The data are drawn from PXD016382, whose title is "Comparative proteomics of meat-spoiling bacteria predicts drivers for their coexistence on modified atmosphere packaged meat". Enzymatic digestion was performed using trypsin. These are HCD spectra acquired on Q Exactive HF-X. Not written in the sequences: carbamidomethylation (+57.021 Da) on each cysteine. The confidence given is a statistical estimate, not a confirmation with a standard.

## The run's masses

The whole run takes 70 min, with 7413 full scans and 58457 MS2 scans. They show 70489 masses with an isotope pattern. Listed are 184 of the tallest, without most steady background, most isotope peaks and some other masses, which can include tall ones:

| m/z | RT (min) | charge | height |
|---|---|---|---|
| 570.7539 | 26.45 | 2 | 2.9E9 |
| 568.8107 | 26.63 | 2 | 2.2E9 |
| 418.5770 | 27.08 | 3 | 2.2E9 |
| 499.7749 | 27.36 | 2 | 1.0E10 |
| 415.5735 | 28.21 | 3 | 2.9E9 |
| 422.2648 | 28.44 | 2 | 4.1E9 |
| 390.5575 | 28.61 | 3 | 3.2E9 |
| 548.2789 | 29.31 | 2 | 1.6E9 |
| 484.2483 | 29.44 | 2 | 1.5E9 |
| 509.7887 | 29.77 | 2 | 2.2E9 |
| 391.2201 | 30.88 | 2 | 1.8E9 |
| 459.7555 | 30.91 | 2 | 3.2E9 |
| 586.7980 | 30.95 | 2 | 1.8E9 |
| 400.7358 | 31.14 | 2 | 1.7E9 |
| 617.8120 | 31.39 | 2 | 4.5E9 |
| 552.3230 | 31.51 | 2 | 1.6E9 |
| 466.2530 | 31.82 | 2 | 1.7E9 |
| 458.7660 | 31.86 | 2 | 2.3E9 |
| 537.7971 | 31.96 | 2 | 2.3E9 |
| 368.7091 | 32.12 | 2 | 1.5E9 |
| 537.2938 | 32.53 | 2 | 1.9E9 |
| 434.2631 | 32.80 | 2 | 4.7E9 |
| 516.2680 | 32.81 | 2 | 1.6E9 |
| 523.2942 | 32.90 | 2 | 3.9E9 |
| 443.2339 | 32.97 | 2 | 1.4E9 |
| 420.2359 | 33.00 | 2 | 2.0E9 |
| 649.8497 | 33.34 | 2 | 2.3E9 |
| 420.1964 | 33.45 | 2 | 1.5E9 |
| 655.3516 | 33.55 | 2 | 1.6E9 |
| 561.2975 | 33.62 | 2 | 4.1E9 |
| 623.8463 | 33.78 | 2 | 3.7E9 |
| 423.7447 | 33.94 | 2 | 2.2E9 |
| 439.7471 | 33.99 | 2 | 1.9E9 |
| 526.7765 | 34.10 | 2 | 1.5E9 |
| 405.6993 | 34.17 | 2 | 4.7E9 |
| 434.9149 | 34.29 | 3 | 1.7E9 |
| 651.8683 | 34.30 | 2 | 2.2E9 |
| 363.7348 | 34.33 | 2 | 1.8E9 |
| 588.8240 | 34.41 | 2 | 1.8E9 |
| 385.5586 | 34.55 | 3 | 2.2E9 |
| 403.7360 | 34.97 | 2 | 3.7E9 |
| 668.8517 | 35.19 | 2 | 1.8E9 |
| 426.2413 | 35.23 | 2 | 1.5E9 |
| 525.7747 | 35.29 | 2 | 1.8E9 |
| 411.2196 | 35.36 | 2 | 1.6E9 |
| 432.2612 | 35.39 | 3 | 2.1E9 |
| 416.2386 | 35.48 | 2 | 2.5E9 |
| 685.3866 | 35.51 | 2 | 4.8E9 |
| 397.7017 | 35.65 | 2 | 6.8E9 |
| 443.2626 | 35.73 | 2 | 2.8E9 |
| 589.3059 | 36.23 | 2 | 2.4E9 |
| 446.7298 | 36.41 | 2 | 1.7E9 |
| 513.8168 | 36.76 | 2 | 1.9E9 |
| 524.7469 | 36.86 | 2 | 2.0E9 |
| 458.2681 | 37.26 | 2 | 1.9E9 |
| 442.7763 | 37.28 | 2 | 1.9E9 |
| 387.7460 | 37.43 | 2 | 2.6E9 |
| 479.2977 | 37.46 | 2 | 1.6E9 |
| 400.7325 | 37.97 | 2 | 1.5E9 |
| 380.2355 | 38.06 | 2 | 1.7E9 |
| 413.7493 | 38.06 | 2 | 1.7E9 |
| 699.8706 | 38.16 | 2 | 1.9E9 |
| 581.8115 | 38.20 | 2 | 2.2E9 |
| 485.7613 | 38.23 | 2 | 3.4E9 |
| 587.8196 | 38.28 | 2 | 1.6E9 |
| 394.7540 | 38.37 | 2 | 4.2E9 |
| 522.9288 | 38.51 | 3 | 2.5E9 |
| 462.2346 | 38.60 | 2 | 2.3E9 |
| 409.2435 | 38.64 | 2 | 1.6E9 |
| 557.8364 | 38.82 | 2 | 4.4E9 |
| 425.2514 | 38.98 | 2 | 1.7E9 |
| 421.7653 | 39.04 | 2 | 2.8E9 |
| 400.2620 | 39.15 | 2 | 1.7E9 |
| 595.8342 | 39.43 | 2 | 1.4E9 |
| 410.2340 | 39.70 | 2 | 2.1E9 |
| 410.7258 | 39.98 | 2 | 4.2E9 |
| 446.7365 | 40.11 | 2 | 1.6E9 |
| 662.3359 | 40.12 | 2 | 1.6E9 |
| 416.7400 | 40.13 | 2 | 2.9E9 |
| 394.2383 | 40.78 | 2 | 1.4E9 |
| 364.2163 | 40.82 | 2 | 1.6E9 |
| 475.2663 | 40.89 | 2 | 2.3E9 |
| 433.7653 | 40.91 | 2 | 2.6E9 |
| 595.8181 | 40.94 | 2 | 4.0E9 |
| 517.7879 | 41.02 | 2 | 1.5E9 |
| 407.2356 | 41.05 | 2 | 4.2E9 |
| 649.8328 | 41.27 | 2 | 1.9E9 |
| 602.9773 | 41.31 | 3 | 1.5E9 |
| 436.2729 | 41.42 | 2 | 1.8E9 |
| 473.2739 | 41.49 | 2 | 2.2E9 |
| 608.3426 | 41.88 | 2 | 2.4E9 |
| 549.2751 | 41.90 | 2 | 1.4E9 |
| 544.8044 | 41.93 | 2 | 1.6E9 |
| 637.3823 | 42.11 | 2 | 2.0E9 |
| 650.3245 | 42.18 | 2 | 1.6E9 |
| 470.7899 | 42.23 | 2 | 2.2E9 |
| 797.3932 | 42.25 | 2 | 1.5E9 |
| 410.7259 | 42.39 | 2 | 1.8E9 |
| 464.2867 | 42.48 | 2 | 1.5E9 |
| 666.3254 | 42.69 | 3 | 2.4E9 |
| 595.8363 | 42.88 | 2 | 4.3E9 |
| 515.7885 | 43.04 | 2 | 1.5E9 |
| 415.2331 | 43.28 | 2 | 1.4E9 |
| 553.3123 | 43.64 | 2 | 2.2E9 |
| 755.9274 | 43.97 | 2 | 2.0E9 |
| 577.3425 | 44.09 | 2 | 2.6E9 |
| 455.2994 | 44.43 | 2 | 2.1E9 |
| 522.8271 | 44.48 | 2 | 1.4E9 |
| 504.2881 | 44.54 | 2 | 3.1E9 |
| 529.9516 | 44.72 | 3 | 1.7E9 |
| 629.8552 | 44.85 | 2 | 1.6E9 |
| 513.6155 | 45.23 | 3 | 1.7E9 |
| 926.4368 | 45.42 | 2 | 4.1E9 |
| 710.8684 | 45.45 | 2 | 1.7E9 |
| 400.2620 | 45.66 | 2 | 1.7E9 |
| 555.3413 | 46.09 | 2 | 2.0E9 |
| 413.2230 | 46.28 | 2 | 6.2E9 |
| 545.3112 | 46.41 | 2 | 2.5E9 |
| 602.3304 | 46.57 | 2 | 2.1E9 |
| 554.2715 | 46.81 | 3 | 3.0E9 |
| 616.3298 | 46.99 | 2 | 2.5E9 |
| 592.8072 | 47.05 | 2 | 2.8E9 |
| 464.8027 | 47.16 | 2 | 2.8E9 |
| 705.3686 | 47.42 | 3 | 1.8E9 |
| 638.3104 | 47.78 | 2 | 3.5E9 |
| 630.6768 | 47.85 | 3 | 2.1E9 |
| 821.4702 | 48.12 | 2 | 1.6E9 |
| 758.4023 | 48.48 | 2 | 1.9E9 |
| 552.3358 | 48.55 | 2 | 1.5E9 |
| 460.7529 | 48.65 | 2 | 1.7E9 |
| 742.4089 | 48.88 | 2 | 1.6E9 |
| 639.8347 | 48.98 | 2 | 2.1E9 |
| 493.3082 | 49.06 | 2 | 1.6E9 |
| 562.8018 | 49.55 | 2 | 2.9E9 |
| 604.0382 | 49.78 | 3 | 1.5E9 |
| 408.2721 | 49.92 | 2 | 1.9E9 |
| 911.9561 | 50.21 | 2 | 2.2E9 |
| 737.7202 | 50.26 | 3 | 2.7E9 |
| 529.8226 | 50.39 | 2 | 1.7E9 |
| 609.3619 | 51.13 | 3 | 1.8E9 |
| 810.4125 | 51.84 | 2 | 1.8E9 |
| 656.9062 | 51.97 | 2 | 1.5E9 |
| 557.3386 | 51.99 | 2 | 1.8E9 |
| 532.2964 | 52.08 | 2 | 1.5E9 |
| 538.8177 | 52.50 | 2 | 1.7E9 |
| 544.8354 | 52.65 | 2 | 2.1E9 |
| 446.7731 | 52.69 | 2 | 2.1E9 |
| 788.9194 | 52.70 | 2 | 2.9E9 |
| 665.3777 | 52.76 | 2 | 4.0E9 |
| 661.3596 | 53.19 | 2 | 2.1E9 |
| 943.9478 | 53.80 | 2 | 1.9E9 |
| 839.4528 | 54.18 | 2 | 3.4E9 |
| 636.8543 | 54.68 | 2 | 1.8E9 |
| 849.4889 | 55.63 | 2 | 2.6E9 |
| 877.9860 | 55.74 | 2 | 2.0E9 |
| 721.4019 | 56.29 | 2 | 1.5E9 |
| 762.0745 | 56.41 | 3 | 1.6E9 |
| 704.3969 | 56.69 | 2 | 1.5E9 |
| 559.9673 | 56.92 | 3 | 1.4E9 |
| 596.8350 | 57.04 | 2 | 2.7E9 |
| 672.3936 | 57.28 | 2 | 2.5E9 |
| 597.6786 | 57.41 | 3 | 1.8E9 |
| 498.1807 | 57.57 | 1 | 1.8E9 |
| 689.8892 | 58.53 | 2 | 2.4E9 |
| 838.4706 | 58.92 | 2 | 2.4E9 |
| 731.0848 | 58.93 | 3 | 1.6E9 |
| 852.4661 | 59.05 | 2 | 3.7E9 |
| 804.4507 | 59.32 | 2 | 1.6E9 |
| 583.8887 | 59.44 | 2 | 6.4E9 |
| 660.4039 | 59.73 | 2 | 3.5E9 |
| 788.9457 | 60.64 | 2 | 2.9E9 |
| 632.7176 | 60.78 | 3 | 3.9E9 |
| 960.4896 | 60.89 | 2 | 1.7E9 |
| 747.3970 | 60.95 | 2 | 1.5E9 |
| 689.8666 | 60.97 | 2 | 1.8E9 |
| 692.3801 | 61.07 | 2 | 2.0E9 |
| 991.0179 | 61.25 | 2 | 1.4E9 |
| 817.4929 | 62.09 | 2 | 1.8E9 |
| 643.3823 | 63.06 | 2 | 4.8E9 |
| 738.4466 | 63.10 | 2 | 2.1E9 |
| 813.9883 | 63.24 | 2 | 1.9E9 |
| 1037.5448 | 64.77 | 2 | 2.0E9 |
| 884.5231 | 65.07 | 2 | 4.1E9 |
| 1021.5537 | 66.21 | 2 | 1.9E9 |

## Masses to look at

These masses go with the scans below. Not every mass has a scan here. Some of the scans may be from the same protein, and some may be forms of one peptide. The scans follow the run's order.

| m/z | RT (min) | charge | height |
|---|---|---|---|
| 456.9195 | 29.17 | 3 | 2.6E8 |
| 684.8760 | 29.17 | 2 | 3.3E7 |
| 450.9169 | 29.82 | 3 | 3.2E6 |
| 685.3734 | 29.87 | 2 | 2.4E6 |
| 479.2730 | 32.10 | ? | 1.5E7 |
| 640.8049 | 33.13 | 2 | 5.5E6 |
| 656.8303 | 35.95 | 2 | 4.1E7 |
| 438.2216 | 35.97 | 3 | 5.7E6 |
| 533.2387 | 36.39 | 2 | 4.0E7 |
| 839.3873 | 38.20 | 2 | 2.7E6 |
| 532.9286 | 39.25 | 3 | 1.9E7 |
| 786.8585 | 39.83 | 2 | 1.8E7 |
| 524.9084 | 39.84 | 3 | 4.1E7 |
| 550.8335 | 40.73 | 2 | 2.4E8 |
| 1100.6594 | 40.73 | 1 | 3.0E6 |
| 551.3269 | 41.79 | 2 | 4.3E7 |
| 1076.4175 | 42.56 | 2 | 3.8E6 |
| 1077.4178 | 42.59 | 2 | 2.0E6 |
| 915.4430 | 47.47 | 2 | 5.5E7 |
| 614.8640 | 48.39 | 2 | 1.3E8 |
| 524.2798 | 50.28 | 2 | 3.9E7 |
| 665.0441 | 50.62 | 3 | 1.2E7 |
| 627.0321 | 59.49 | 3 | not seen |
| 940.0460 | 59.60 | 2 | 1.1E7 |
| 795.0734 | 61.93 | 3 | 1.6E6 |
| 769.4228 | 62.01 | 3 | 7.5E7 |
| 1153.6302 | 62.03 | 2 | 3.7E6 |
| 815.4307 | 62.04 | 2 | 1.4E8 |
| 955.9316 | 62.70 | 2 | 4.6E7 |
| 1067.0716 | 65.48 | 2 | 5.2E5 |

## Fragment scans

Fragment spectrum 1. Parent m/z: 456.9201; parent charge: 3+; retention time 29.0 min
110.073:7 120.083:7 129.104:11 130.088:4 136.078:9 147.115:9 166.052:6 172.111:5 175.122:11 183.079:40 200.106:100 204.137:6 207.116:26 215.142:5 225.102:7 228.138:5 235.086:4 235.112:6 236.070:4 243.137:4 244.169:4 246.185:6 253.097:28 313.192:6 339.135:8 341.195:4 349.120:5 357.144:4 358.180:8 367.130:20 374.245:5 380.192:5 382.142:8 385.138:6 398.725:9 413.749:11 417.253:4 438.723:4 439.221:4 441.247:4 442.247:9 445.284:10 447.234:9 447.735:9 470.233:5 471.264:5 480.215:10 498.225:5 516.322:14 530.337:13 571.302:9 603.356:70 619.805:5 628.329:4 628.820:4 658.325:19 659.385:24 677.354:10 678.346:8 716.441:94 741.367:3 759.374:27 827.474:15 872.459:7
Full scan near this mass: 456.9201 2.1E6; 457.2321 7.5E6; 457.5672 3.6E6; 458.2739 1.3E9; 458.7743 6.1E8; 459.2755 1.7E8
Match: LNNELNRPVDGK (prob. 90%)
Protein: Ribonucleoside-diphosphate reductase (CNY62_10775, A0A1D2L5W9)
What each peak is:
- y1-H2O, 129.104
- y1, 147.115
- y2, 204.137
- b2, 228.138
- y11 2+, 628.329
- y1-NH3, 130.088

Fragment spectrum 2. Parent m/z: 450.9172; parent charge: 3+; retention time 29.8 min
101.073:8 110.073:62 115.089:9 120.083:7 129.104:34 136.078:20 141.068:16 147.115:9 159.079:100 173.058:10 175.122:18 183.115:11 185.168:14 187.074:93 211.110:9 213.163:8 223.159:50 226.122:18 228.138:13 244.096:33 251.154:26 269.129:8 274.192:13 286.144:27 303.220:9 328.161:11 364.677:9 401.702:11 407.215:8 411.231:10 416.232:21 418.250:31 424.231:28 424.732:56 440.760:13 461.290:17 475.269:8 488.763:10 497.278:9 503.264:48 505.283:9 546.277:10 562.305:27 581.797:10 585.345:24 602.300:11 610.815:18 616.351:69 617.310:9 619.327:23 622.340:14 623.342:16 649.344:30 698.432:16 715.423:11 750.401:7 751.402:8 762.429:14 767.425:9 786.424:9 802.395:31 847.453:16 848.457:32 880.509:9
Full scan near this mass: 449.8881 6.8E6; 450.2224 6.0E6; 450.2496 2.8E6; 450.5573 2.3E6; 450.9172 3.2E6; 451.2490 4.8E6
Match: LNNELNRPVD(-h2o)GK (prob. 35%); else something else (prob. 65%)
Protein: Ribonucleoside-diphosphate reductase (CNY62_10775, A0A1D2L5W9), if the peptide is right
What each peak is:
- y1-H2O, 129.104
- y10 2+, 562.305
- y11 2+, 619.327
- y11-NH3 2+, 610.815
- b2, 228.138
- y8 2+, 440.760
- y1, 147.115
- y8, 880.509
- y7, 767.425
- b2-NH3, 211.110
- y9 2+, 505.283
- y5, 497.278
- y7-NH3, 750.401

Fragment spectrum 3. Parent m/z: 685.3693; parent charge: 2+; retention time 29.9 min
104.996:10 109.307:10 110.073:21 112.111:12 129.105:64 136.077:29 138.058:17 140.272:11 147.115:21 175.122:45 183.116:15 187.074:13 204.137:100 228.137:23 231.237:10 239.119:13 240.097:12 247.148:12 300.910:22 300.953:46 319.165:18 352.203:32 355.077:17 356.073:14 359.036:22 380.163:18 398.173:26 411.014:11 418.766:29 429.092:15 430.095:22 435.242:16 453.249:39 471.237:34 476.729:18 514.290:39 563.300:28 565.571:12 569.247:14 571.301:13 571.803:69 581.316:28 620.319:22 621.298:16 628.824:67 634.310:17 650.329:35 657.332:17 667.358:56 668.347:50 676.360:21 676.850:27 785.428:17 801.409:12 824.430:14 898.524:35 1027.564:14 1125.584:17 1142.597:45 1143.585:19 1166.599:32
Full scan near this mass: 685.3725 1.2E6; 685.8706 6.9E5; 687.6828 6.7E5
Relative to scan 1, the neutral mass is about 0.99 Da heavier. Recurring here: that scan's b2, y1 and y2. Shifted by that mass, divided by the ion's charge: that scan's y11 2+ to 628.824.
Match: LNN(deam)ELNRPVDGK (prob. 99%)
Protein: Ribonucleoside-diphosphate reductase (CNY62_10775, A0A1D2L5W9)
What each peak is:
- y2, 204.137
- y10 2+, 571.803
- y11 2+, 628.824
- y1-H2O, 129.105
- y10, 1142.597
- y9 2+, 514.290
- y8, 898.524
- b10, 1166.599
- p-NH3 2+, 676.850
- b2, 228.137
- y1, 147.115
- p-H2O 2+, 676.360
- y3, 319.165
- y9, 1027.564

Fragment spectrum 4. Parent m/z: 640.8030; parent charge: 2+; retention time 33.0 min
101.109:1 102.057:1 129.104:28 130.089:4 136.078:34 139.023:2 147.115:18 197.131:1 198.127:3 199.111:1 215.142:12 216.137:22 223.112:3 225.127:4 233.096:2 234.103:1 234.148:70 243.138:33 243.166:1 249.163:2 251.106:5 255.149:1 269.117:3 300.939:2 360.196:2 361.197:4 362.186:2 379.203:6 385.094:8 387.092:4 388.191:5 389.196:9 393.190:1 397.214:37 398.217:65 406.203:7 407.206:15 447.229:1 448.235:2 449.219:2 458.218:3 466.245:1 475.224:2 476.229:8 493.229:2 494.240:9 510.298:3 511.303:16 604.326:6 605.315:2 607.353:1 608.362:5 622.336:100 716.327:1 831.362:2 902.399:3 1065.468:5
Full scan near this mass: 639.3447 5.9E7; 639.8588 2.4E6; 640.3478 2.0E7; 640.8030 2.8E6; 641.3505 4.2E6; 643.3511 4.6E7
Match: SKYADGSYFDK (prob. 99%)
Protein: Ribonucleoside-diphosphate reductase (CNY62_10775, A0A1D2L5W9)
What each peak is:
- Imm-Y, 136.078
- y1-H2O, 129.104
- b2, 216.137
- y1, 147.115
- b3, 379.203
- y9, 1065.468
- y1-NH3, 130.089
- b2-H2O, 198.127
- y8, 902.399
- y7, 831.362
- Imm-K, 101.109
- b2-NH3, 199.111

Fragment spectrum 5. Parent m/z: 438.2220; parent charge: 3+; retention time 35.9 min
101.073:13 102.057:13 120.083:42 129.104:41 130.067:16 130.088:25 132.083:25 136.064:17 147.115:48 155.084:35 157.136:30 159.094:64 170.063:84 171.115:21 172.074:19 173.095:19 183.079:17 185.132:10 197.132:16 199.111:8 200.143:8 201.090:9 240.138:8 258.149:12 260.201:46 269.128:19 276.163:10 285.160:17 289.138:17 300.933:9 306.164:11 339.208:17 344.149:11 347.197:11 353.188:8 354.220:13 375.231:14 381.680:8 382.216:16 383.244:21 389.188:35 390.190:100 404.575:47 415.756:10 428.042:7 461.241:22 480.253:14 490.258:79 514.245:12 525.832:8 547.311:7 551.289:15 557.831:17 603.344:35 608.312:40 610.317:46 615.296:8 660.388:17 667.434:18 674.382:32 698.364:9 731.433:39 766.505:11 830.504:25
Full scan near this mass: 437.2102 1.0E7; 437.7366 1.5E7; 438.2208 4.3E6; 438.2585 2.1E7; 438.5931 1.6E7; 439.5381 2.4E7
Match: NRNETFAGFEK (prob. 90%)
Protein: Ribonucleoside-diphosphate reductase (CNY62_10775, A0A1D2L5W9)
What each peak is:
- y1, 147.115
- Imm-F, 120.083
- y1-H2O, 129.104
- y1-NH3, 130.088
- y2-NH3 2+, 130.067
- y5, 551.289
- y4, 480.253
- Imm-E, 102.057
- b4, 514.245
- y2-H2O, 258.149
- y2, 276.163
- y6, 698.364
- b5, 615.296
- b6 2+, 381.680
Probably mixed in: EAAIDDLK/2 at m/z 437.74, with b2 201.090, y2 260.201, y3 375.231, y4 490.258, y5 603.344, y6 674.382

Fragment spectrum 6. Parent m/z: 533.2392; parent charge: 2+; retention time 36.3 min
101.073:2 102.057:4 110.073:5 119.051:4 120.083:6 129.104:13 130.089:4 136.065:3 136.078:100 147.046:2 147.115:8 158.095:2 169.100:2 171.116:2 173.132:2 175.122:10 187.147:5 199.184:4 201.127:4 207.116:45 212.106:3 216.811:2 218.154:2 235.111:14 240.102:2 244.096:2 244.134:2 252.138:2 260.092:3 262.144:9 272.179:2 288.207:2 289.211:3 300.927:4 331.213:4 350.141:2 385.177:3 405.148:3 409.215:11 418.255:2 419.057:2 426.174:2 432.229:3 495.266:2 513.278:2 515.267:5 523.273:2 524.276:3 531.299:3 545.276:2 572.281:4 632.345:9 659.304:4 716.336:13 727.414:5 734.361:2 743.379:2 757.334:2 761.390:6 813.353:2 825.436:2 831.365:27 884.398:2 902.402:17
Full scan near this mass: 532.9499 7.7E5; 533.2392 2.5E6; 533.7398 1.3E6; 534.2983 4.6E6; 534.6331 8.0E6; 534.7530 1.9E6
Compared with scan 4, this peptide measures about 215.13 Da lighter. Recurring here: that scan's y1, y7 and y8.
Match: YADGSYFDK (prob. 99%)
Protein: Ribonucleoside-diphosphate reductase (CNY62_10775, A0A1D2L5W9)
What each peak is:
- Imm-Y, 136.078
- a2, 207.116
- y7, 831.365
- y8, 902.402
- b2, 235.111
- y1-H2O, 129.104
- y6, 716.336
- y3, 409.215
- y2, 262.144
- y1, 147.115
- Imm-F, 120.083
- y1-NH3, 130.089
- y4, 572.281
- internal DGS, 260.092
- b3, 350.141
- internal ADG, 244.096
- y7-H2O, 813.353
- y2-H2O, 244.134
- internal YFD, 426.174
- y8-H2O, 884.398

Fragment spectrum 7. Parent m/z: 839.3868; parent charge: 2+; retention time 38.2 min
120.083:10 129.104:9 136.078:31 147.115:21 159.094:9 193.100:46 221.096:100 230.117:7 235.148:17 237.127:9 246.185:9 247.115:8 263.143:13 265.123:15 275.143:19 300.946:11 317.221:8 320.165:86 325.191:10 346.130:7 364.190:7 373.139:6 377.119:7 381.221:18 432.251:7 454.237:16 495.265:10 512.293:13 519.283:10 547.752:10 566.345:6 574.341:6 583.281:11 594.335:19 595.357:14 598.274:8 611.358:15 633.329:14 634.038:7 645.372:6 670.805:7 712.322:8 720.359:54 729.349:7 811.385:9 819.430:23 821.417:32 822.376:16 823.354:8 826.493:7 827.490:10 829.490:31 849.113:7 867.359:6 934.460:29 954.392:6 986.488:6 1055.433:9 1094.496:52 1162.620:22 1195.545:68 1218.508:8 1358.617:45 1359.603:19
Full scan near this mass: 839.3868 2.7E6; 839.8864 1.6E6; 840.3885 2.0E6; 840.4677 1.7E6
Match: GYVYTCDVSNSDAVK (prob. 99%)
Protein: Putative metabolite dehydrogenase, NAD-binding (BTBSAS_180029, A0A2X0RZZ7)
What each peak is:
- b2, 221.096
- b3, 320.165
- y11, 1195.545
- y7, 720.359
- y10, 1094.496
- a2, 193.100
- y12, 1358.617
- Imm-Y, 136.078
- y9, 934.460
- y8, 819.430
- y1, 147.115
- internal YV-CO, 235.148
- internal YT, 265.123
- y6, 633.329
- internal YV, 263.143
- y5, 519.283
- y10 2+, 547.752
- y2, 246.185
- y1-H2O, 129.104
- internal YT-CO, 237.127
- y11 2+, 598.274
- y3, 317.221
- y4, 432.251
- internal TCD, 377.119
- internal VYT, 364.190
- y13 2+, 729.349
- y12-H2O 2+, 670.805

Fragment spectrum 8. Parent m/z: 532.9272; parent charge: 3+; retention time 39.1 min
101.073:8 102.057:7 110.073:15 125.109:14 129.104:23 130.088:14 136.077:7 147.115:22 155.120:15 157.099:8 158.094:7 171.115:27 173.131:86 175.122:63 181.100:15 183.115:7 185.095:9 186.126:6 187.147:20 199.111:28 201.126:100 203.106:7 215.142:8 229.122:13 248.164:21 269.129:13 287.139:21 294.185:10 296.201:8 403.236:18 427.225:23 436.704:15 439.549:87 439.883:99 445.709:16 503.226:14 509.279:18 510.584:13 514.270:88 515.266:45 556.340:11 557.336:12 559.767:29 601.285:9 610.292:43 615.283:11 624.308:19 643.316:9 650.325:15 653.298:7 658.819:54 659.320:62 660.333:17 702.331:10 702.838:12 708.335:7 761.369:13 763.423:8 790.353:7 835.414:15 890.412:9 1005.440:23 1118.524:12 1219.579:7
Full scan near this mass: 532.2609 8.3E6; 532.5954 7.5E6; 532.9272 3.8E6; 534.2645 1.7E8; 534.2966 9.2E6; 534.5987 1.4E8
Match: no reliable match

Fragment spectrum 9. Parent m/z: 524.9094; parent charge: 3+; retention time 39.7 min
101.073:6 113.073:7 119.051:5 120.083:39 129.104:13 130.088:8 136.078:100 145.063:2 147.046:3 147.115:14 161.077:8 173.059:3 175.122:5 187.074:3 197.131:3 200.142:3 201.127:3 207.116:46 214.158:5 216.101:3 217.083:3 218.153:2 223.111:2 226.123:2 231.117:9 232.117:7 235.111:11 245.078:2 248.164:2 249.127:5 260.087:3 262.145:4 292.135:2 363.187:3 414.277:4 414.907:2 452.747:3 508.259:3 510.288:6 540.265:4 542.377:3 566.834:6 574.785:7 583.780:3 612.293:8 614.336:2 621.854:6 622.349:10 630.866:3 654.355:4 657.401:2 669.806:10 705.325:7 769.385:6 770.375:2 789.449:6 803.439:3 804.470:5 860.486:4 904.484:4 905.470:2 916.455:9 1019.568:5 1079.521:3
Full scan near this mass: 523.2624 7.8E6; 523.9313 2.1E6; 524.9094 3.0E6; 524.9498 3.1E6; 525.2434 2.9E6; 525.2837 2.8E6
Against scan 6, this peptide measures about 507.24 Da heavier. Shared peaks include that scan's b2, y1 and y2. Shifted by that mass: scan 6's y3 to 916.455 (y7 here), y4 to 1079.521 (y8 here).
Match: YADGSYFDKYTDK (prob. 99%)
Protein: Ribonucleoside-diphosphate reductase (CNY62_10775, A0A1D2L5W9)
What each peak is:
- Imm-Y, 136.078
- a2, 207.116
- Imm-F, 120.083
- y1, 147.115
- y1-H2O, 129.104
- b2, 235.111
- y11 2+, 669.806
- y7, 916.455
- y10 2+, 612.293
- y1-NH3, 130.088
- y12 2+, 705.325
- y6, 769.385
- y5, 654.355
- y8 2+, 540.265
- y2, 262.145
- y8, 1079.521
- internal AD, 187.074
- y9 2+, 583.780
- internal TD, 217.083
- internal DG, 173.059
- internal GS, 145.063

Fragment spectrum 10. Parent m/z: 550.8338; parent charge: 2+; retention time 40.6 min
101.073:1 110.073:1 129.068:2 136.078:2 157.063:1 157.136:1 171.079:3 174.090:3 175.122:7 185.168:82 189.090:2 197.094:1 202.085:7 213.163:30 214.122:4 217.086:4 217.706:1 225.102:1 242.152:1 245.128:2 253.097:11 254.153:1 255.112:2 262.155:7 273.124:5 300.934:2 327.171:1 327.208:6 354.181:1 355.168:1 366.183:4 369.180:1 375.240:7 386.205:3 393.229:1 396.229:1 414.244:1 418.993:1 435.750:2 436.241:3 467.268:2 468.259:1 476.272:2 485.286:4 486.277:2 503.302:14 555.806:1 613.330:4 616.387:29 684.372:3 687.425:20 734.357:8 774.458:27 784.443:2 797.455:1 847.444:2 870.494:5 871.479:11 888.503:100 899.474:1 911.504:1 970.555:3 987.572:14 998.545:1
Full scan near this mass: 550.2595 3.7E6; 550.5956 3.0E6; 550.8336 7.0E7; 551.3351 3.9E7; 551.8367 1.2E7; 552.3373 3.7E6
Match: IVNSALQLSR (prob. 99%)
Protein: Ribonucleoside-diphosphate reductase (CNY62_10775, A0A1D2L5W9)
What each peak is:
- y8, 888.503
- a2, 185.168
- b2, 213.163
- y5, 616.387
- y7, 774.458
- y6, 687.425
- y4, 503.302
- y9, 987.572
- y8-NH3, 871.479
- y3, 375.240
- y2, 262.155
- y1, 175.122
- internal NS, 202.085
- b3, 327.208
- y8-H2O, 870.494
- internal NSA, 273.124
- internal VN, 214.122
- y4-H2O, 485.286
- y9-NH3, 970.555
- internal NS-CO, 174.090
- y8-NH3 2+, 436.241
- internal NSA-H2O, 255.112
- y4-NH3, 486.277
- y2-NH3, 245.128
- y8-H2O 2+, 435.750
- b5-H2O, 467.268
- b4-H2O, 396.229
- Imm-Q, 101.073
- internal LQ, 242.152
- b4, 414.244

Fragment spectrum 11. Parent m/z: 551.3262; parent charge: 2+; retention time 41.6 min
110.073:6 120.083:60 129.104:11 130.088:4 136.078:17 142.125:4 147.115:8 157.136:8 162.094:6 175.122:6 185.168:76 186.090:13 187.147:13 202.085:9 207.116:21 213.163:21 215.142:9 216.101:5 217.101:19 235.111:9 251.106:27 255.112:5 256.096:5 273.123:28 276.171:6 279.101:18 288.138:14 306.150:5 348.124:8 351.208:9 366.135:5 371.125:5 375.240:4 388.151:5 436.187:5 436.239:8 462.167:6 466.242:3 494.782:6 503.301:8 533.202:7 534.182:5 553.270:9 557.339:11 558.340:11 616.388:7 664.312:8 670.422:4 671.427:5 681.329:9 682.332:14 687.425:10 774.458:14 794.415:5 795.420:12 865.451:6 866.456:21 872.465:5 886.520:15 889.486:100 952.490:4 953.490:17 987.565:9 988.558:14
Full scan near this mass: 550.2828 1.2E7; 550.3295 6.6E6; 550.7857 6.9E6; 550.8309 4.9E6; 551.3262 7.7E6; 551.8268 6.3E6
Against scan 10, this peptide measures about 0.98 Da heavier. Recurring here: that scan's b2, y1, y3, y4, y5, y6 and y7. Shifted by that mass: that scan's y8 to 889.486, y9 to 988.558.
Match: IVN(deam)SALQLSR (prob. 99%)
Protein: Ribonucleoside-diphosphate reductase (CNY62_10775, A0A1D2L5W9)
What each peak is:
- y8, 889.486
- a2, 185.168
- b2, 213.163
- y9, 988.558
- y7, 774.458
- y6, 687.425
- y8-H2O 2+, 436.239
- y4, 503.301
- y5, 616.388
- y1, 175.122
- y9 2+, 494.782
- y8-NH3, 872.465
- y3, 375.240

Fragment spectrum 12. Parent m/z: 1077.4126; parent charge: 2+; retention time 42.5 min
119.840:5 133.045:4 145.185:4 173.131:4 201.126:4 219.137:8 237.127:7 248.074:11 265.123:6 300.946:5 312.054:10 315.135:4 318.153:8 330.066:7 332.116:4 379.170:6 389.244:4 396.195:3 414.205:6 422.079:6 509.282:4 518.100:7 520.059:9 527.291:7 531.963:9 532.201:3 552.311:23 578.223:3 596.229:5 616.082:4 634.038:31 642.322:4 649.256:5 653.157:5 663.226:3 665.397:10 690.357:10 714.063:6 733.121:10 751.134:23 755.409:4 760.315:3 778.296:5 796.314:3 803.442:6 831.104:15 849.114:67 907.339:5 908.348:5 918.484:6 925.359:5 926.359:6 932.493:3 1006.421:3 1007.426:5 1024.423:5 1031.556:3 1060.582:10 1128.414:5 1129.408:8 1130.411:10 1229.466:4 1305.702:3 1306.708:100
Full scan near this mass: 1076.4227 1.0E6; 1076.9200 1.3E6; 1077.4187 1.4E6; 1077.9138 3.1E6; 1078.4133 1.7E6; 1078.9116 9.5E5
Match: TYTDDAEEVGSN(deam)DCESCSI as its M+1 isotope (prob. 75%); else TYTDDAEEVGSNDCESCSI as its M+2 isotope (prob. 15%)
The extra dalton could be deamidation or an isotope peak.
Protein: Ribonucleoside-diphosphate reductase (CNY62_10775, A0A1D2L5W9)
What each peak is (top candidate):
- y10 isotope, 1130.411
- y10, 1129.408
- y2, 219.137
- a2, 237.127
- b8 isotope, 926.359
- y3, 379.170
- b2, 265.123
- b8, 925.359
- b6-H2O, 649.256
- b9-H2O isotope, 1007.426
- b7-H2O, 778.296
- b8-H2O isotope, 908.348
- b8-H2O, 907.339
- b9, 1024.423
- b5, 596.229
- y2-H2O, 201.126
- Imm-C(cam), 133.045
- b9-H2O, 1006.421
- b5-H2O, 578.223
- b7, 796.314

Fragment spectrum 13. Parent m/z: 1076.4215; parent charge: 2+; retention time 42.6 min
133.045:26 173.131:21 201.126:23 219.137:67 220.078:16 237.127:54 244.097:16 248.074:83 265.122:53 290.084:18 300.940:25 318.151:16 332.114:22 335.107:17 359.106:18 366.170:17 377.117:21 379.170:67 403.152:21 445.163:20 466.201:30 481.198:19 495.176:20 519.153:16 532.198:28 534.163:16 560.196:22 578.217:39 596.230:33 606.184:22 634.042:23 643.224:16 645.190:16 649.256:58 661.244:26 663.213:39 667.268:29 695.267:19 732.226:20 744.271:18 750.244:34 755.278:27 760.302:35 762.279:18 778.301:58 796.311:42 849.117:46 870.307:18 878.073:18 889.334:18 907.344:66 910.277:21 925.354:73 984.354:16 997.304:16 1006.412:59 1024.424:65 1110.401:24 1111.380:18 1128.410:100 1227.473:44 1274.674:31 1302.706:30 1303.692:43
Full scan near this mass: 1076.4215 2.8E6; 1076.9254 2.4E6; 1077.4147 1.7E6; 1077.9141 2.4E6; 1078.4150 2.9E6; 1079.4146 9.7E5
Match: TYTDDAEEVGSNDCESCSI (prob. 99%)
Protein: Ribonucleoside-diphosphate reductase (CNY62_10775, A0A1D2L5W9)
What each peak is:
- y10, 1128.410
- internal SC, 248.074
- b8, 925.354
- y2, 219.137
- y3, 379.170
- b8-H2O, 907.344
- b9, 1024.424
- b9-H2O, 1006.412
- b6-H2O, 649.256
- b7-H2O, 778.301
- a2, 237.127
- b2, 265.122
- y11, 1227.473
- b7, 796.311
- b5-H2O, 578.217
- b5, 596.230
- y4, 466.201
- b6, 667.268
- y6, 755.278
- Imm-C(cam), 133.045
- y10-H2O, 1110.401
- y2-H2O, 201.126
- internal TDD, 332.114
- internal CES, 377.117
- internal TDDA, 403.152
- internal YTDD, 495.176
- internal DAEE, 445.163
- b4, 481.198
- internal CES-H2O, 359.106
- y7, 870.307
- internal CE, 290.084
- y10-NH3, 1111.380
- internal SCS, 335.107
- b3, 366.170
- internal SC-CO, 220.078
- y8, 984.354

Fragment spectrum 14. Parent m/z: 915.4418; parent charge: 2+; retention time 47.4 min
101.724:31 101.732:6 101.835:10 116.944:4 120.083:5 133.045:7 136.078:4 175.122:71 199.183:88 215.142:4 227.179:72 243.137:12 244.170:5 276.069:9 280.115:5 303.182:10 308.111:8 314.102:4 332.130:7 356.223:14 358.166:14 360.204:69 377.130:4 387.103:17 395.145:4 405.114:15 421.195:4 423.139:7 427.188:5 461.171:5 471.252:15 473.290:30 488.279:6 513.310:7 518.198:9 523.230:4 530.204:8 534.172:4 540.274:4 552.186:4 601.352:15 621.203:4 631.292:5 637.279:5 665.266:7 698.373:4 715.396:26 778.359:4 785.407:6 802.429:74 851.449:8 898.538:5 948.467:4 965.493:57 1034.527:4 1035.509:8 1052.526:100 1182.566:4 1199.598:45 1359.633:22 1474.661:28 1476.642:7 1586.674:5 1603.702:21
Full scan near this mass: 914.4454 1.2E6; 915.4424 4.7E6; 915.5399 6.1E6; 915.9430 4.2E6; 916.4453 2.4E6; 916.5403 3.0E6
Match: ILEDCFSYSNQLGQR (prob. 99%)
Protein: Ribonucleoside-diphosphate reductase (CNY62_10775, A0A1D2L5W9)
What each peak is:
- y9, 1052.526
- a2, 199.183
- y7, 802.429
- b2, 227.179
- y1, 175.122
- y3, 360.204
- y8, 965.493
- y10, 1199.598
- y4, 473.290
- y12, 1474.661
- y6, 715.396
- y11, 1359.633
- y13, 1603.702
- internal EDC-H2O, 387.103
- y5, 601.352
- b4, 471.252
- internal EDC, 405.114
- internal LED, 358.166
- b3, 356.223
- internal LE, 243.137
- y2, 303.182
- internal LEDC, 518.198
- internal DC, 276.069
- internal CF, 308.111
- y9-NH3, 1035.509
- Imm-C(cam), 133.045
- internal DCF, 423.139
- y7-NH3, 785.407
- y13-NH3, 1586.674
- internal CF-CO, 280.115
- Imm-F, 120.083
- y9-H2O, 1034.527
- Imm-Y, 136.078
- b6, 778.359
- internal LE-CO, 215.142
- y10-NH3, 1182.566
- y6-NH3, 698.373
- internal CFS, 395.145
- internal EDCF, 552.186
- y8-NH3, 948.467

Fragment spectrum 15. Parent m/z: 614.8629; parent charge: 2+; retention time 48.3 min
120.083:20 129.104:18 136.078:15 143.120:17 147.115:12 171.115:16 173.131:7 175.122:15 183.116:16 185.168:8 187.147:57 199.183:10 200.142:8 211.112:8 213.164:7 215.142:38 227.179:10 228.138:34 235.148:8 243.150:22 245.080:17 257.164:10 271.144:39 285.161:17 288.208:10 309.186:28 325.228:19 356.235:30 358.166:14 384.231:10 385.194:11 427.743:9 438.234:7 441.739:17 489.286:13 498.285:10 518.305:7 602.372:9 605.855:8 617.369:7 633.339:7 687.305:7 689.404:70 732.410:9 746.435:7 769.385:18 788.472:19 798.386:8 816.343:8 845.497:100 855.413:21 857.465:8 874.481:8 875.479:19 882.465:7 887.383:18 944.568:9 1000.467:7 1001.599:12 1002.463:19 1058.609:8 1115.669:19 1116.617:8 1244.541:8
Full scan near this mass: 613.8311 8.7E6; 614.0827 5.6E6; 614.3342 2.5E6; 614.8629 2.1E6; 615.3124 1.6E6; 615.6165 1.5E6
Match: IGGGVGVSLSNLR (prob. 99%)
Protein: Ribonucleoside-diphosphate reductase (CNY62_10775, A0A1D2L5W9)
What each peak is:
- y8, 845.497
- y6, 689.404
- internal GGGV, 271.144
- b3, 228.138
- a5, 356.235
- y7, 788.472
- b4, 285.161
- a2, 143.120
- b2, 171.115
- y1, 175.122
- y4, 489.286
- y10, 1001.599
- y2, 288.208
- a4, 257.164
- b5, 384.231
- y5, 602.372
- y9, 944.568
- p-H2O 2+, 605.855
- y11, 1058.609
- a3, 200.142

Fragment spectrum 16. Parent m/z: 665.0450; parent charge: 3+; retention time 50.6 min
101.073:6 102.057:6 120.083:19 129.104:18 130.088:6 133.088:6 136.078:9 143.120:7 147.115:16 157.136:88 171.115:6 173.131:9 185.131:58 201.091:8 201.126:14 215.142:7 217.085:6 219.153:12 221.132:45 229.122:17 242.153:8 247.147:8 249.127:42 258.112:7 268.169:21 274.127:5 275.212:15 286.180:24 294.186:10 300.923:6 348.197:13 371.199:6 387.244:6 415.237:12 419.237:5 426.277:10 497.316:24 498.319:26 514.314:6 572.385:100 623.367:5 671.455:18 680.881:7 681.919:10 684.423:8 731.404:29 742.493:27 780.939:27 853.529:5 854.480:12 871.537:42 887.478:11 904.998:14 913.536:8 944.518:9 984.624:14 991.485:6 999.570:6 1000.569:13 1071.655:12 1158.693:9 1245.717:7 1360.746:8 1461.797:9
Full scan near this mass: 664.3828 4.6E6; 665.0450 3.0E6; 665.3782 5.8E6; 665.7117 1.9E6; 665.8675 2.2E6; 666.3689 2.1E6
Match: ALTFVTDSSSIEAVPSIKK (prob. 99%)
Protein: Ribonucleoside-diphosphate reductase (CNY62_10775, A0A1D2L5W9)
What each peak is:
- y5, 572.385
- a2, 157.136
- b2, 185.131
- internal TF-CO, 221.132
- internal TF, 249.127
- y8, 871.537
- y14 2+, 731.404
- y7, 742.493
- y15 2+, 780.939
- b3, 286.180
- b3-H2O, 268.169
- Imm-F, 120.083
- y1-H2O, 129.104
- y6, 671.455
- y1, 147.115
- y2, 275.212
- y9, 984.624
- internal VT, 201.126
- y17 2+, 904.998
- internal TFV, 348.197
- internal FV-CO, 219.153
- y16 2+, 854.480
- y10, 1071.655
- b4-H2O, 415.237
- internal PSIK, 426.277
- internal VT-CO, 173.131
- y14, 1461.797
- y11, 1158.693
- internal EA, 201.091
- y13, 1360.746
- internal FV, 247.147
- y12, 1245.717
- internal LT, 215.142
- internal AV-CO, 143.120
- y13 2+, 680.881
- y1-NH3, 130.088
- b10-H2O, 991.485
- b5-H2O, 514.314
- Imm-E, 102.057
- internal TD, 217.085
- internal AV, 171.115
- y12 2+, 623.367
- y8-H2O, 853.529

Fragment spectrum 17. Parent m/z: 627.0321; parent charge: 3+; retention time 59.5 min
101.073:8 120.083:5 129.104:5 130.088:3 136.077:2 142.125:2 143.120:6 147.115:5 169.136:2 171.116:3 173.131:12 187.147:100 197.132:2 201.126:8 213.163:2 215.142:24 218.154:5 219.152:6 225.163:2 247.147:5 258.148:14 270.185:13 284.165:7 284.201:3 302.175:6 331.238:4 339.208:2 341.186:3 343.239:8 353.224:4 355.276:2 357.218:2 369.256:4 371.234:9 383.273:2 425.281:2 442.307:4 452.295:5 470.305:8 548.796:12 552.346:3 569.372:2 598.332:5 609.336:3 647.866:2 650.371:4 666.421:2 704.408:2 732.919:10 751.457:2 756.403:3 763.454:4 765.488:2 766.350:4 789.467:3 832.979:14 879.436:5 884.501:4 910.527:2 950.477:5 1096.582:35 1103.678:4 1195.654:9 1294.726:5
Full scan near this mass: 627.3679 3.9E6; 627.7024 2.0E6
Match: TLSLGLVVPDKFYDLAK (prob. 99%)
Protein: Ribonucleoside-diphosphate reductase (CNY62_10775, A0A1D2L5W9)
What each peak is:
- a2, 187.147
- y9, 1096.582
- b2, 215.142
- y15 2+, 832.979
- internal SLG, 258.148
- internal GLV, 270.185
- y9 2+, 548.796
- y13 2+, 732.919
- internal LSLG, 371.234
- y10, 1195.654
- y2-NH3, 201.126
- b3-H2O, 284.165
- internal LG-CO, 143.120
- b3, 302.175
- y1, 147.115
- Imm-F, 120.083
- y1-H2O, 129.104
- y11, 1294.726
- y2, 218.154
- y10 2+, 598.332
- y3, 331.238
- internal GLVV, 369.256
- internal PDKFYD, 766.350
- y7, 884.501
- y1-NH3, 130.088
- y6, 756.403
- internal LG, 171.116
- y5, 609.336
- internal PDK, 341.186
- internal LGL, 284.201
- y14 2+, 789.467
- internal LGLV, 383.273
- Imm-Y, 136.077
- b2-H2O, 197.132
- y12 2+, 704.408
- internal LV, 213.163
- y11 2+, 647.866

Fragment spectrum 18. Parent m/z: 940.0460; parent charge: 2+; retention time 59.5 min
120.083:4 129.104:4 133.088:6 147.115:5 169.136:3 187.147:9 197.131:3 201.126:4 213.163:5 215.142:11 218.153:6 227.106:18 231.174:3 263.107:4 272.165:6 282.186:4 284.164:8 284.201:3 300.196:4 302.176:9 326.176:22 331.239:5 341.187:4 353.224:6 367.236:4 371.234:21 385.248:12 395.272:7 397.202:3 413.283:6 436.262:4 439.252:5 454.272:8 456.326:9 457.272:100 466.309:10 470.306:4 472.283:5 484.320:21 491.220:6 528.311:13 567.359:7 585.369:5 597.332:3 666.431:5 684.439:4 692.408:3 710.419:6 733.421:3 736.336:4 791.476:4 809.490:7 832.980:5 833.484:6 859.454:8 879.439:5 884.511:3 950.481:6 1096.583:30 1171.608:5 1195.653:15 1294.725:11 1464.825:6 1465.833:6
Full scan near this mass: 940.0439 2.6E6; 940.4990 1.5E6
Same neutral mass as scan 17, at another charge and at about the same time. Shared peaks include that scan's b3, y1, y2, y3, y9, y10, y11 and y15 2+.
Match: TLSLGLVVPDKFYDLAK (prob. 99%)
Protein: Ribonucleoside-diphosphate reductase (CNY62_10775, A0A1D2L5W9)
What each peak is:
- y9, 1096.583
- internal LSLG, 371.234
- y10, 1195.653
- b2, 215.142
- y11, 1294.725
- a2, 187.147
- b3, 302.176
- b3-H2O, 284.164
- b5-H2O, 454.272
- b6-H2O, 567.359
- y13 isotope, 1465.833
- y13, 1464.825
- y15 2+ isotope, 833.484
- y2, 218.153
- y1, 147.115
- b6, 585.369
- y3, 331.239
- b5, 472.283
- y15 2+, 832.980
- b7-H2O, 666.431
- y1-H2O, 129.104
- y2-NH3, 201.126
- internal PDK, 341.187
- b7, 684.439
- Imm-F, 120.083
- b2-H2O, 197.131
- internal LGL, 284.201

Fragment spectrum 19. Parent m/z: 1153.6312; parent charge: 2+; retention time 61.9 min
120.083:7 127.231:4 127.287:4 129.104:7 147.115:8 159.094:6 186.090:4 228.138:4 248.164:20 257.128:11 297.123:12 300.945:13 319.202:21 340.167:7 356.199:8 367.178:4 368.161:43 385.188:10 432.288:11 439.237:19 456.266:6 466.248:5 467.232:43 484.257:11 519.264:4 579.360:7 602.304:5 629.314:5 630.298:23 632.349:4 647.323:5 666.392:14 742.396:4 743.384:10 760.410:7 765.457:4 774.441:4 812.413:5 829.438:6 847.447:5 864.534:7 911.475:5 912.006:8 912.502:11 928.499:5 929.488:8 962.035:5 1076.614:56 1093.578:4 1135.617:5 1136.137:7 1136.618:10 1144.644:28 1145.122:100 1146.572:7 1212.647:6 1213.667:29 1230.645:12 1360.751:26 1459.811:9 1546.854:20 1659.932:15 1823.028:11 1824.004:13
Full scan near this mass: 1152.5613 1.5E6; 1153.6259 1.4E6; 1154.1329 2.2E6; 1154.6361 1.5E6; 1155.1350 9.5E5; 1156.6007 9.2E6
Match: QGAGAVYLSVFHPDVVSFLATK (prob. 99%)
Protein: Ribonucleoside-diphosphate reductase (CNY62_10775, A0A1D2L5W9)
What each peak is:
- p-NH3 2+, 1145.122
- y10, 1076.614
- b6-NH3, 467.232
- b5-NH3, 368.161
- y11, 1213.667
- y12, 1360.751
- b7-NH3, 630.298
- y3, 319.202
- y2, 248.164
- y14, 1546.854
- y15, 1659.932
- y6, 666.392
- b12, 1230.645
- b4-NH3, 297.123
- b6, 484.257
- y16 2+ isotope, 912.502
- y4, 432.288
- b3, 257.128
- b8-NH3, 743.384
- b5, 385.188
- y13, 1459.811
- b10-NH3, 929.488
- y16 2+, 912.006
- y1, 147.115
- y8, 864.534
- y5, 579.360
- Imm-F, 120.083
- b8, 760.410
- y1-H2O, 129.104
- a6, 456.266
- b12-H2O, 1212.647
- b9-H2O, 829.438
- b9, 847.447
- b6-H2O, 466.248
- b7, 647.323
- b10-H2O, 928.499
- b7-H2O, 629.314
- b2, 186.090
- y7, 765.457
- b5-H2O, 367.178
- b8-H2O, 742.396
- internal GAV, 228.138
- b11, 1093.578

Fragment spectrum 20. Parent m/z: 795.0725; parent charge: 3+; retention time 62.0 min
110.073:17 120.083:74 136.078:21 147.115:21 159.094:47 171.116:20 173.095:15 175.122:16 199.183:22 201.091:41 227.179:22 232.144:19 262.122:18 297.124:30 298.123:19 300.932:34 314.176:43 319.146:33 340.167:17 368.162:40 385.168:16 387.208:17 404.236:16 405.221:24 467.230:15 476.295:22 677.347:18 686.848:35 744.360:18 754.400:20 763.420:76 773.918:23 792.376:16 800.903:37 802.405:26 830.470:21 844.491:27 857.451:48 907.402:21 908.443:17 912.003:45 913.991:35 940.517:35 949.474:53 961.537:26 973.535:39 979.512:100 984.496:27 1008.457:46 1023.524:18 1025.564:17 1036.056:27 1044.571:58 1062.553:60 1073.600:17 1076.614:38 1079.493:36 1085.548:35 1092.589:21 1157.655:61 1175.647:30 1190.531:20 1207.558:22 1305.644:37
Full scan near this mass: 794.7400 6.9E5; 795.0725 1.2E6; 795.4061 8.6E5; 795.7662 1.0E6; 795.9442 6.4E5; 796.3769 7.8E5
Match: RGELVSCFLIQATDDMNSIGR as its M+1 isotope (prob. 99%)
Protein: Ribonucleoside-diphosphate reductase (CNY62_10775, A0A1D2L5W9)
What each peak is:
- Imm-F, 120.083
- b9, 1062.553
- b8, 949.474
- y9, 1008.457
- y10, 1079.493
- b10, 1175.647
- b7, 802.405
- y11, 1207.558
- y8, 907.402
- y11-NH3, 1190.531
- y2, 232.144
- y6, 677.347
- y7, 792.376
- y1, 175.122

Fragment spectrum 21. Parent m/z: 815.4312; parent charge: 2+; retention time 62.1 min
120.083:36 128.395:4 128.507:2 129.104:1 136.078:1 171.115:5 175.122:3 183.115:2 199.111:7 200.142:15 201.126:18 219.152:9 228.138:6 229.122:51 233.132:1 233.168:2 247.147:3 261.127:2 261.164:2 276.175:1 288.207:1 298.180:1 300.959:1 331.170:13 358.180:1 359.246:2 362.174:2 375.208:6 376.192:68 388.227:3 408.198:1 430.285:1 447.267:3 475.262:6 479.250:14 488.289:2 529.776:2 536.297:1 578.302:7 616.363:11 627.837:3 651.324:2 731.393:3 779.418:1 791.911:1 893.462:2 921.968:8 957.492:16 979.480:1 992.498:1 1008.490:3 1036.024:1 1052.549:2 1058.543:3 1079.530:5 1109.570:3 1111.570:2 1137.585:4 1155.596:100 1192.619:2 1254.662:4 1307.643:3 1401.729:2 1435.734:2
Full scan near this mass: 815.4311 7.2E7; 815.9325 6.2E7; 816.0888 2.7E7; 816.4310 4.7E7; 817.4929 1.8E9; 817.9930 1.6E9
Match: DIFVPTPEDWAALR (prob. 99%)
Protein: Ribonucleoside-diphosphate reductase (CNY62_10775, A0A1D2L5W9)
What each peak is:
- y10, 1155.596
- b3, 376.192
- b2, 229.122
- Imm-F, 120.083
- a2, 201.126
- y8, 957.492
- y8 2+, 479.250
- y5, 616.363
- internal FV-CO, 219.152
- internal PT, 199.111
- y10 2+, 578.302
- b4, 475.262
- internal PT-CO, 171.115
- y11, 1254.662
- y10-H2O, 1137.585
- y9, 1058.543
- y1, 175.122
- a4, 447.267
- y6, 731.393
- internal FV, 247.147
- y11 2+, 627.837
- y9 2+, 529.776
- y3, 359.246
- internal IF-CO, 233.168
- internal IF, 261.164
- y12, 1401.729
- b3-H2O, 358.180
- y4, 430.285
- y2, 288.207
- internal VPT, 298.180

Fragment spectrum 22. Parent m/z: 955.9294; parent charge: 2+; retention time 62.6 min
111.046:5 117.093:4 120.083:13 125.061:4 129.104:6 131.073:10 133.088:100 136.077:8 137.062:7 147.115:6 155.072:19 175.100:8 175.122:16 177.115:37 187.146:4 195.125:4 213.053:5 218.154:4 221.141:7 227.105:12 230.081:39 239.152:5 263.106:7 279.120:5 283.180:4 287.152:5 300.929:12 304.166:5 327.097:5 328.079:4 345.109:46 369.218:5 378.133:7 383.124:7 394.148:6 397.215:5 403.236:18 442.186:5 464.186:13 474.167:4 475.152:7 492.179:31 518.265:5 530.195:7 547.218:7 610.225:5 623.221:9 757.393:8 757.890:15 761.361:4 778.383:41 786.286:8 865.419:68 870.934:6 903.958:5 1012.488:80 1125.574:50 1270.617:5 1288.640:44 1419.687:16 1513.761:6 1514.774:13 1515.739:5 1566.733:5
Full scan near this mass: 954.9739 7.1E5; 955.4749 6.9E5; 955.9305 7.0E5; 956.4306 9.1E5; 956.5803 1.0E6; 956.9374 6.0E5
Match: NDDFMYLFSPYDVER (prob. 99%)
Protein: Ribonucleoside-diphosphate reductase (CNY62_10775, A0A1D2L5W9)
What each peak is:
- y8, 1012.488
- y7, 865.419
- y9, 1125.574
- b3, 345.109
- y10, 1288.640
- y6, 778.383
- b2, 230.081
- b4, 492.179
- y3, 403.236
- y1, 175.122
- y11, 1419.687
- Imm-F, 120.083
- a4, 464.186
- b5, 623.221
- Imm-Y, 136.077
- b6, 786.286
- internal DF, 263.106
- internal DDF, 378.133
- b4-NH3, 475.152
- internal DFM, 394.148
- y2, 304.166
- y10-H2O, 1270.617
- y4, 518.265
- b3-H2O, 327.097
- internal FM, 279.120
- b2-NH3, 213.053
- internal FMY, 442.186
- b4-H2O, 474.167
- y6-NH3, 761.361
- b3-NH3, 328.079

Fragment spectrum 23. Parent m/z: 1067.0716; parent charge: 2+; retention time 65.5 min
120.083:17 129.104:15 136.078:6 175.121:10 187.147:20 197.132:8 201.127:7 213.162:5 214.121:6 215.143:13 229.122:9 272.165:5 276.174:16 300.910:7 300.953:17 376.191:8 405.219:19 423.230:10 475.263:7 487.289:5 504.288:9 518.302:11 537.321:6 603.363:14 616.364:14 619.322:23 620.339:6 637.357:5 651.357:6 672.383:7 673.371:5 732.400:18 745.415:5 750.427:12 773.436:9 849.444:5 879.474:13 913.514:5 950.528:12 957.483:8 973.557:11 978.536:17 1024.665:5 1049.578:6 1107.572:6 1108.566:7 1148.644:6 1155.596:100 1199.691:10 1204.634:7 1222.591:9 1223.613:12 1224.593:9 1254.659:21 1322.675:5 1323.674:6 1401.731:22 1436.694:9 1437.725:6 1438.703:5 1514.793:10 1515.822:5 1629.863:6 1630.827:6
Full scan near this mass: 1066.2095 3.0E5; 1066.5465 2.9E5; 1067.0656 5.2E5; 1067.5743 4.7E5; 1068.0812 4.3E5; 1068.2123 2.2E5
Relative to scan 21, the neutral mass is about 503.28 Da heavier. Recurring here: scan 21's b2, b3, y1, y5, y8, y10, y11 and y12. Shifted by that mass: that scan's b4 to 978.536 (b8 here).
Match: DIFKDIFVPTPEDWAALR (prob. 99%)
Protein: Ribonucleoside-diphosphate reductase (CNY62_10775, A0A1D2L5W9)
What each peak is:
- y10, 1155.596
- y11-NH3 2+, 619.322
- y12, 1401.731
- y11, 1254.659
- b6, 732.400
- Imm-F, 120.083
- b8, 978.536
- internal FK, 276.174
- y5, 616.364
- b7, 879.474
- y1, 175.121
- b4, 504.288
- b2, 229.122
- internal VP, 197.132
- y8, 957.483
- b3, 376.191
- internal DIFV, 475.263
- a2, 201.127
- y14, 1629.863
- b11 2+, 637.357

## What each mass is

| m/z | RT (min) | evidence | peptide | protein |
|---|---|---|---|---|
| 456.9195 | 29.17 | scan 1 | LNNELNRPVDGK | Ribonucleoside-diphosphate reductase (A0A1D2L5W9) |
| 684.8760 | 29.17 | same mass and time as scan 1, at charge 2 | LNNELNRPVDGK | Ribonucleoside-diphosphate reductase (A0A1D2L5W9) |
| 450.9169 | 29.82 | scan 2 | LNNELNRPVD(-h2o)GK (only a guess) | Ribonucleoside-diphosphate reductase (A0A1D2L5W9), if the peptide is right |
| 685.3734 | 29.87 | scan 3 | LNN(deam)ELNRPVDGK | Ribonucleoside-diphosphate reductase (A0A1D2L5W9) |
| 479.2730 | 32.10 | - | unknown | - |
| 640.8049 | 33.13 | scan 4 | SKYADGSYFDK | Ribonucleoside-diphosphate reductase (A0A1D2L5W9) |
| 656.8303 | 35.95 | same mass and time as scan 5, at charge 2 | NRNETFAGFEK | Ribonucleoside-diphosphate reductase (A0A1D2L5W9) |
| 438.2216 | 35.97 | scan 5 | NRNETFAGFEK | Ribonucleoside-diphosphate reductase (A0A1D2L5W9) |
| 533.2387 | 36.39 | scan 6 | YADGSYFDK | Ribonucleoside-diphosphate reductase (A0A1D2L5W9) |
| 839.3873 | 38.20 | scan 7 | GYVYTCDVSNSDAVK | Putative metabolite dehydrogenase, NAD-binding (A0A2X0RZZ7) |
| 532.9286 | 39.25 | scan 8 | unknown | - |
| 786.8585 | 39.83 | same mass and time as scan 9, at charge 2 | YADGSYFDKYTDK | Ribonucleoside-diphosphate reductase (A0A1D2L5W9) |
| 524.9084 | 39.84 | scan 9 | YADGSYFDKYTDK | Ribonucleoside-diphosphate reductase (A0A1D2L5W9) |
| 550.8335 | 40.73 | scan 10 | IVNSALQLSR | Ribonucleoside-diphosphate reductase (A0A1D2L5W9) |
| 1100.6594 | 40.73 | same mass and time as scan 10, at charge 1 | IVNSALQLSR | Ribonucleoside-diphosphate reductase (A0A1D2L5W9) |
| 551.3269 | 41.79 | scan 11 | IVN(deam)SALQLSR | Ribonucleoside-diphosphate reductase (A0A1D2L5W9) |
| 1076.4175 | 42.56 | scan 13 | TYTDDAEEVGSNDCESCSI | Ribonucleoside-diphosphate reductase (A0A1D2L5W9) |
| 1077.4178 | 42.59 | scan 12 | TYTDDAEEVGSN(deam)DCESCSI as its M+1 isotope (uncertain) | Ribonucleoside-diphosphate reductase (A0A1D2L5W9) |
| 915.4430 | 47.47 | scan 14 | ILEDCFSYSNQLGQR | Ribonucleoside-diphosphate reductase (A0A1D2L5W9) |
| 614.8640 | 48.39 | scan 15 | IGGGVGVSLSNLR | Ribonucleoside-diphosphate reductase (A0A1D2L5W9) |
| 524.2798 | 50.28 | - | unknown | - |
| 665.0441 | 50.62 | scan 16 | ALTFVTDSSSIEAVPSIKK | Ribonucleoside-diphosphate reductase (A0A1D2L5W9) |
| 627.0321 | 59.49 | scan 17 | TLSLGLVVPDKFYDLAK | Ribonucleoside-diphosphate reductase (A0A1D2L5W9) |
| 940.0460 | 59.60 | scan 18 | TLSLGLVVPDKFYDLAK | Ribonucleoside-diphosphate reductase (A0A1D2L5W9) |
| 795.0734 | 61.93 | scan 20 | RGELVSCFLIQATDDMNSIGR as its M+1 isotope | Ribonucleoside-diphosphate reductase (A0A1D2L5W9) |
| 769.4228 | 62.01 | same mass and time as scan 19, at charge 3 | QGAGAVYLSVFHPDVVSFLATK | Ribonucleoside-diphosphate reductase (A0A1D2L5W9) |
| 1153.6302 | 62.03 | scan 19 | QGAGAVYLSVFHPDVVSFLATK | Ribonucleoside-diphosphate reductase (A0A1D2L5W9) |
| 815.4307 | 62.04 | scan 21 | DIFVPTPEDWAALR | Ribonucleoside-diphosphate reductase (A0A1D2L5W9) |
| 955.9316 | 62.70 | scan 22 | NDDFMYLFSPYDVER | Ribonucleoside-diphosphate reductase (A0A1D2L5W9) |
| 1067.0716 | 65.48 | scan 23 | DIFKDIFVPTPEDWAALR | Ribonucleoside-diphosphate reductase (A0A1D2L5W9) |

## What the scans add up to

- Scans 1, 3, 4, 5, 6, 9, 10, 11, 12, 13, 14, 15, 16, 17, 18, 19, 20, 21, 22 and 23: 16 peptides of Ribonucleoside-diphosphate reductase (CNY62_10775, A0A1D2L5W9). These scans cover residues 21-32, 173-216, 238-274, 286-317, 442-460, 516-541, 552-569 and 708-726 of its 726 residues. Scan 2 may belong here too.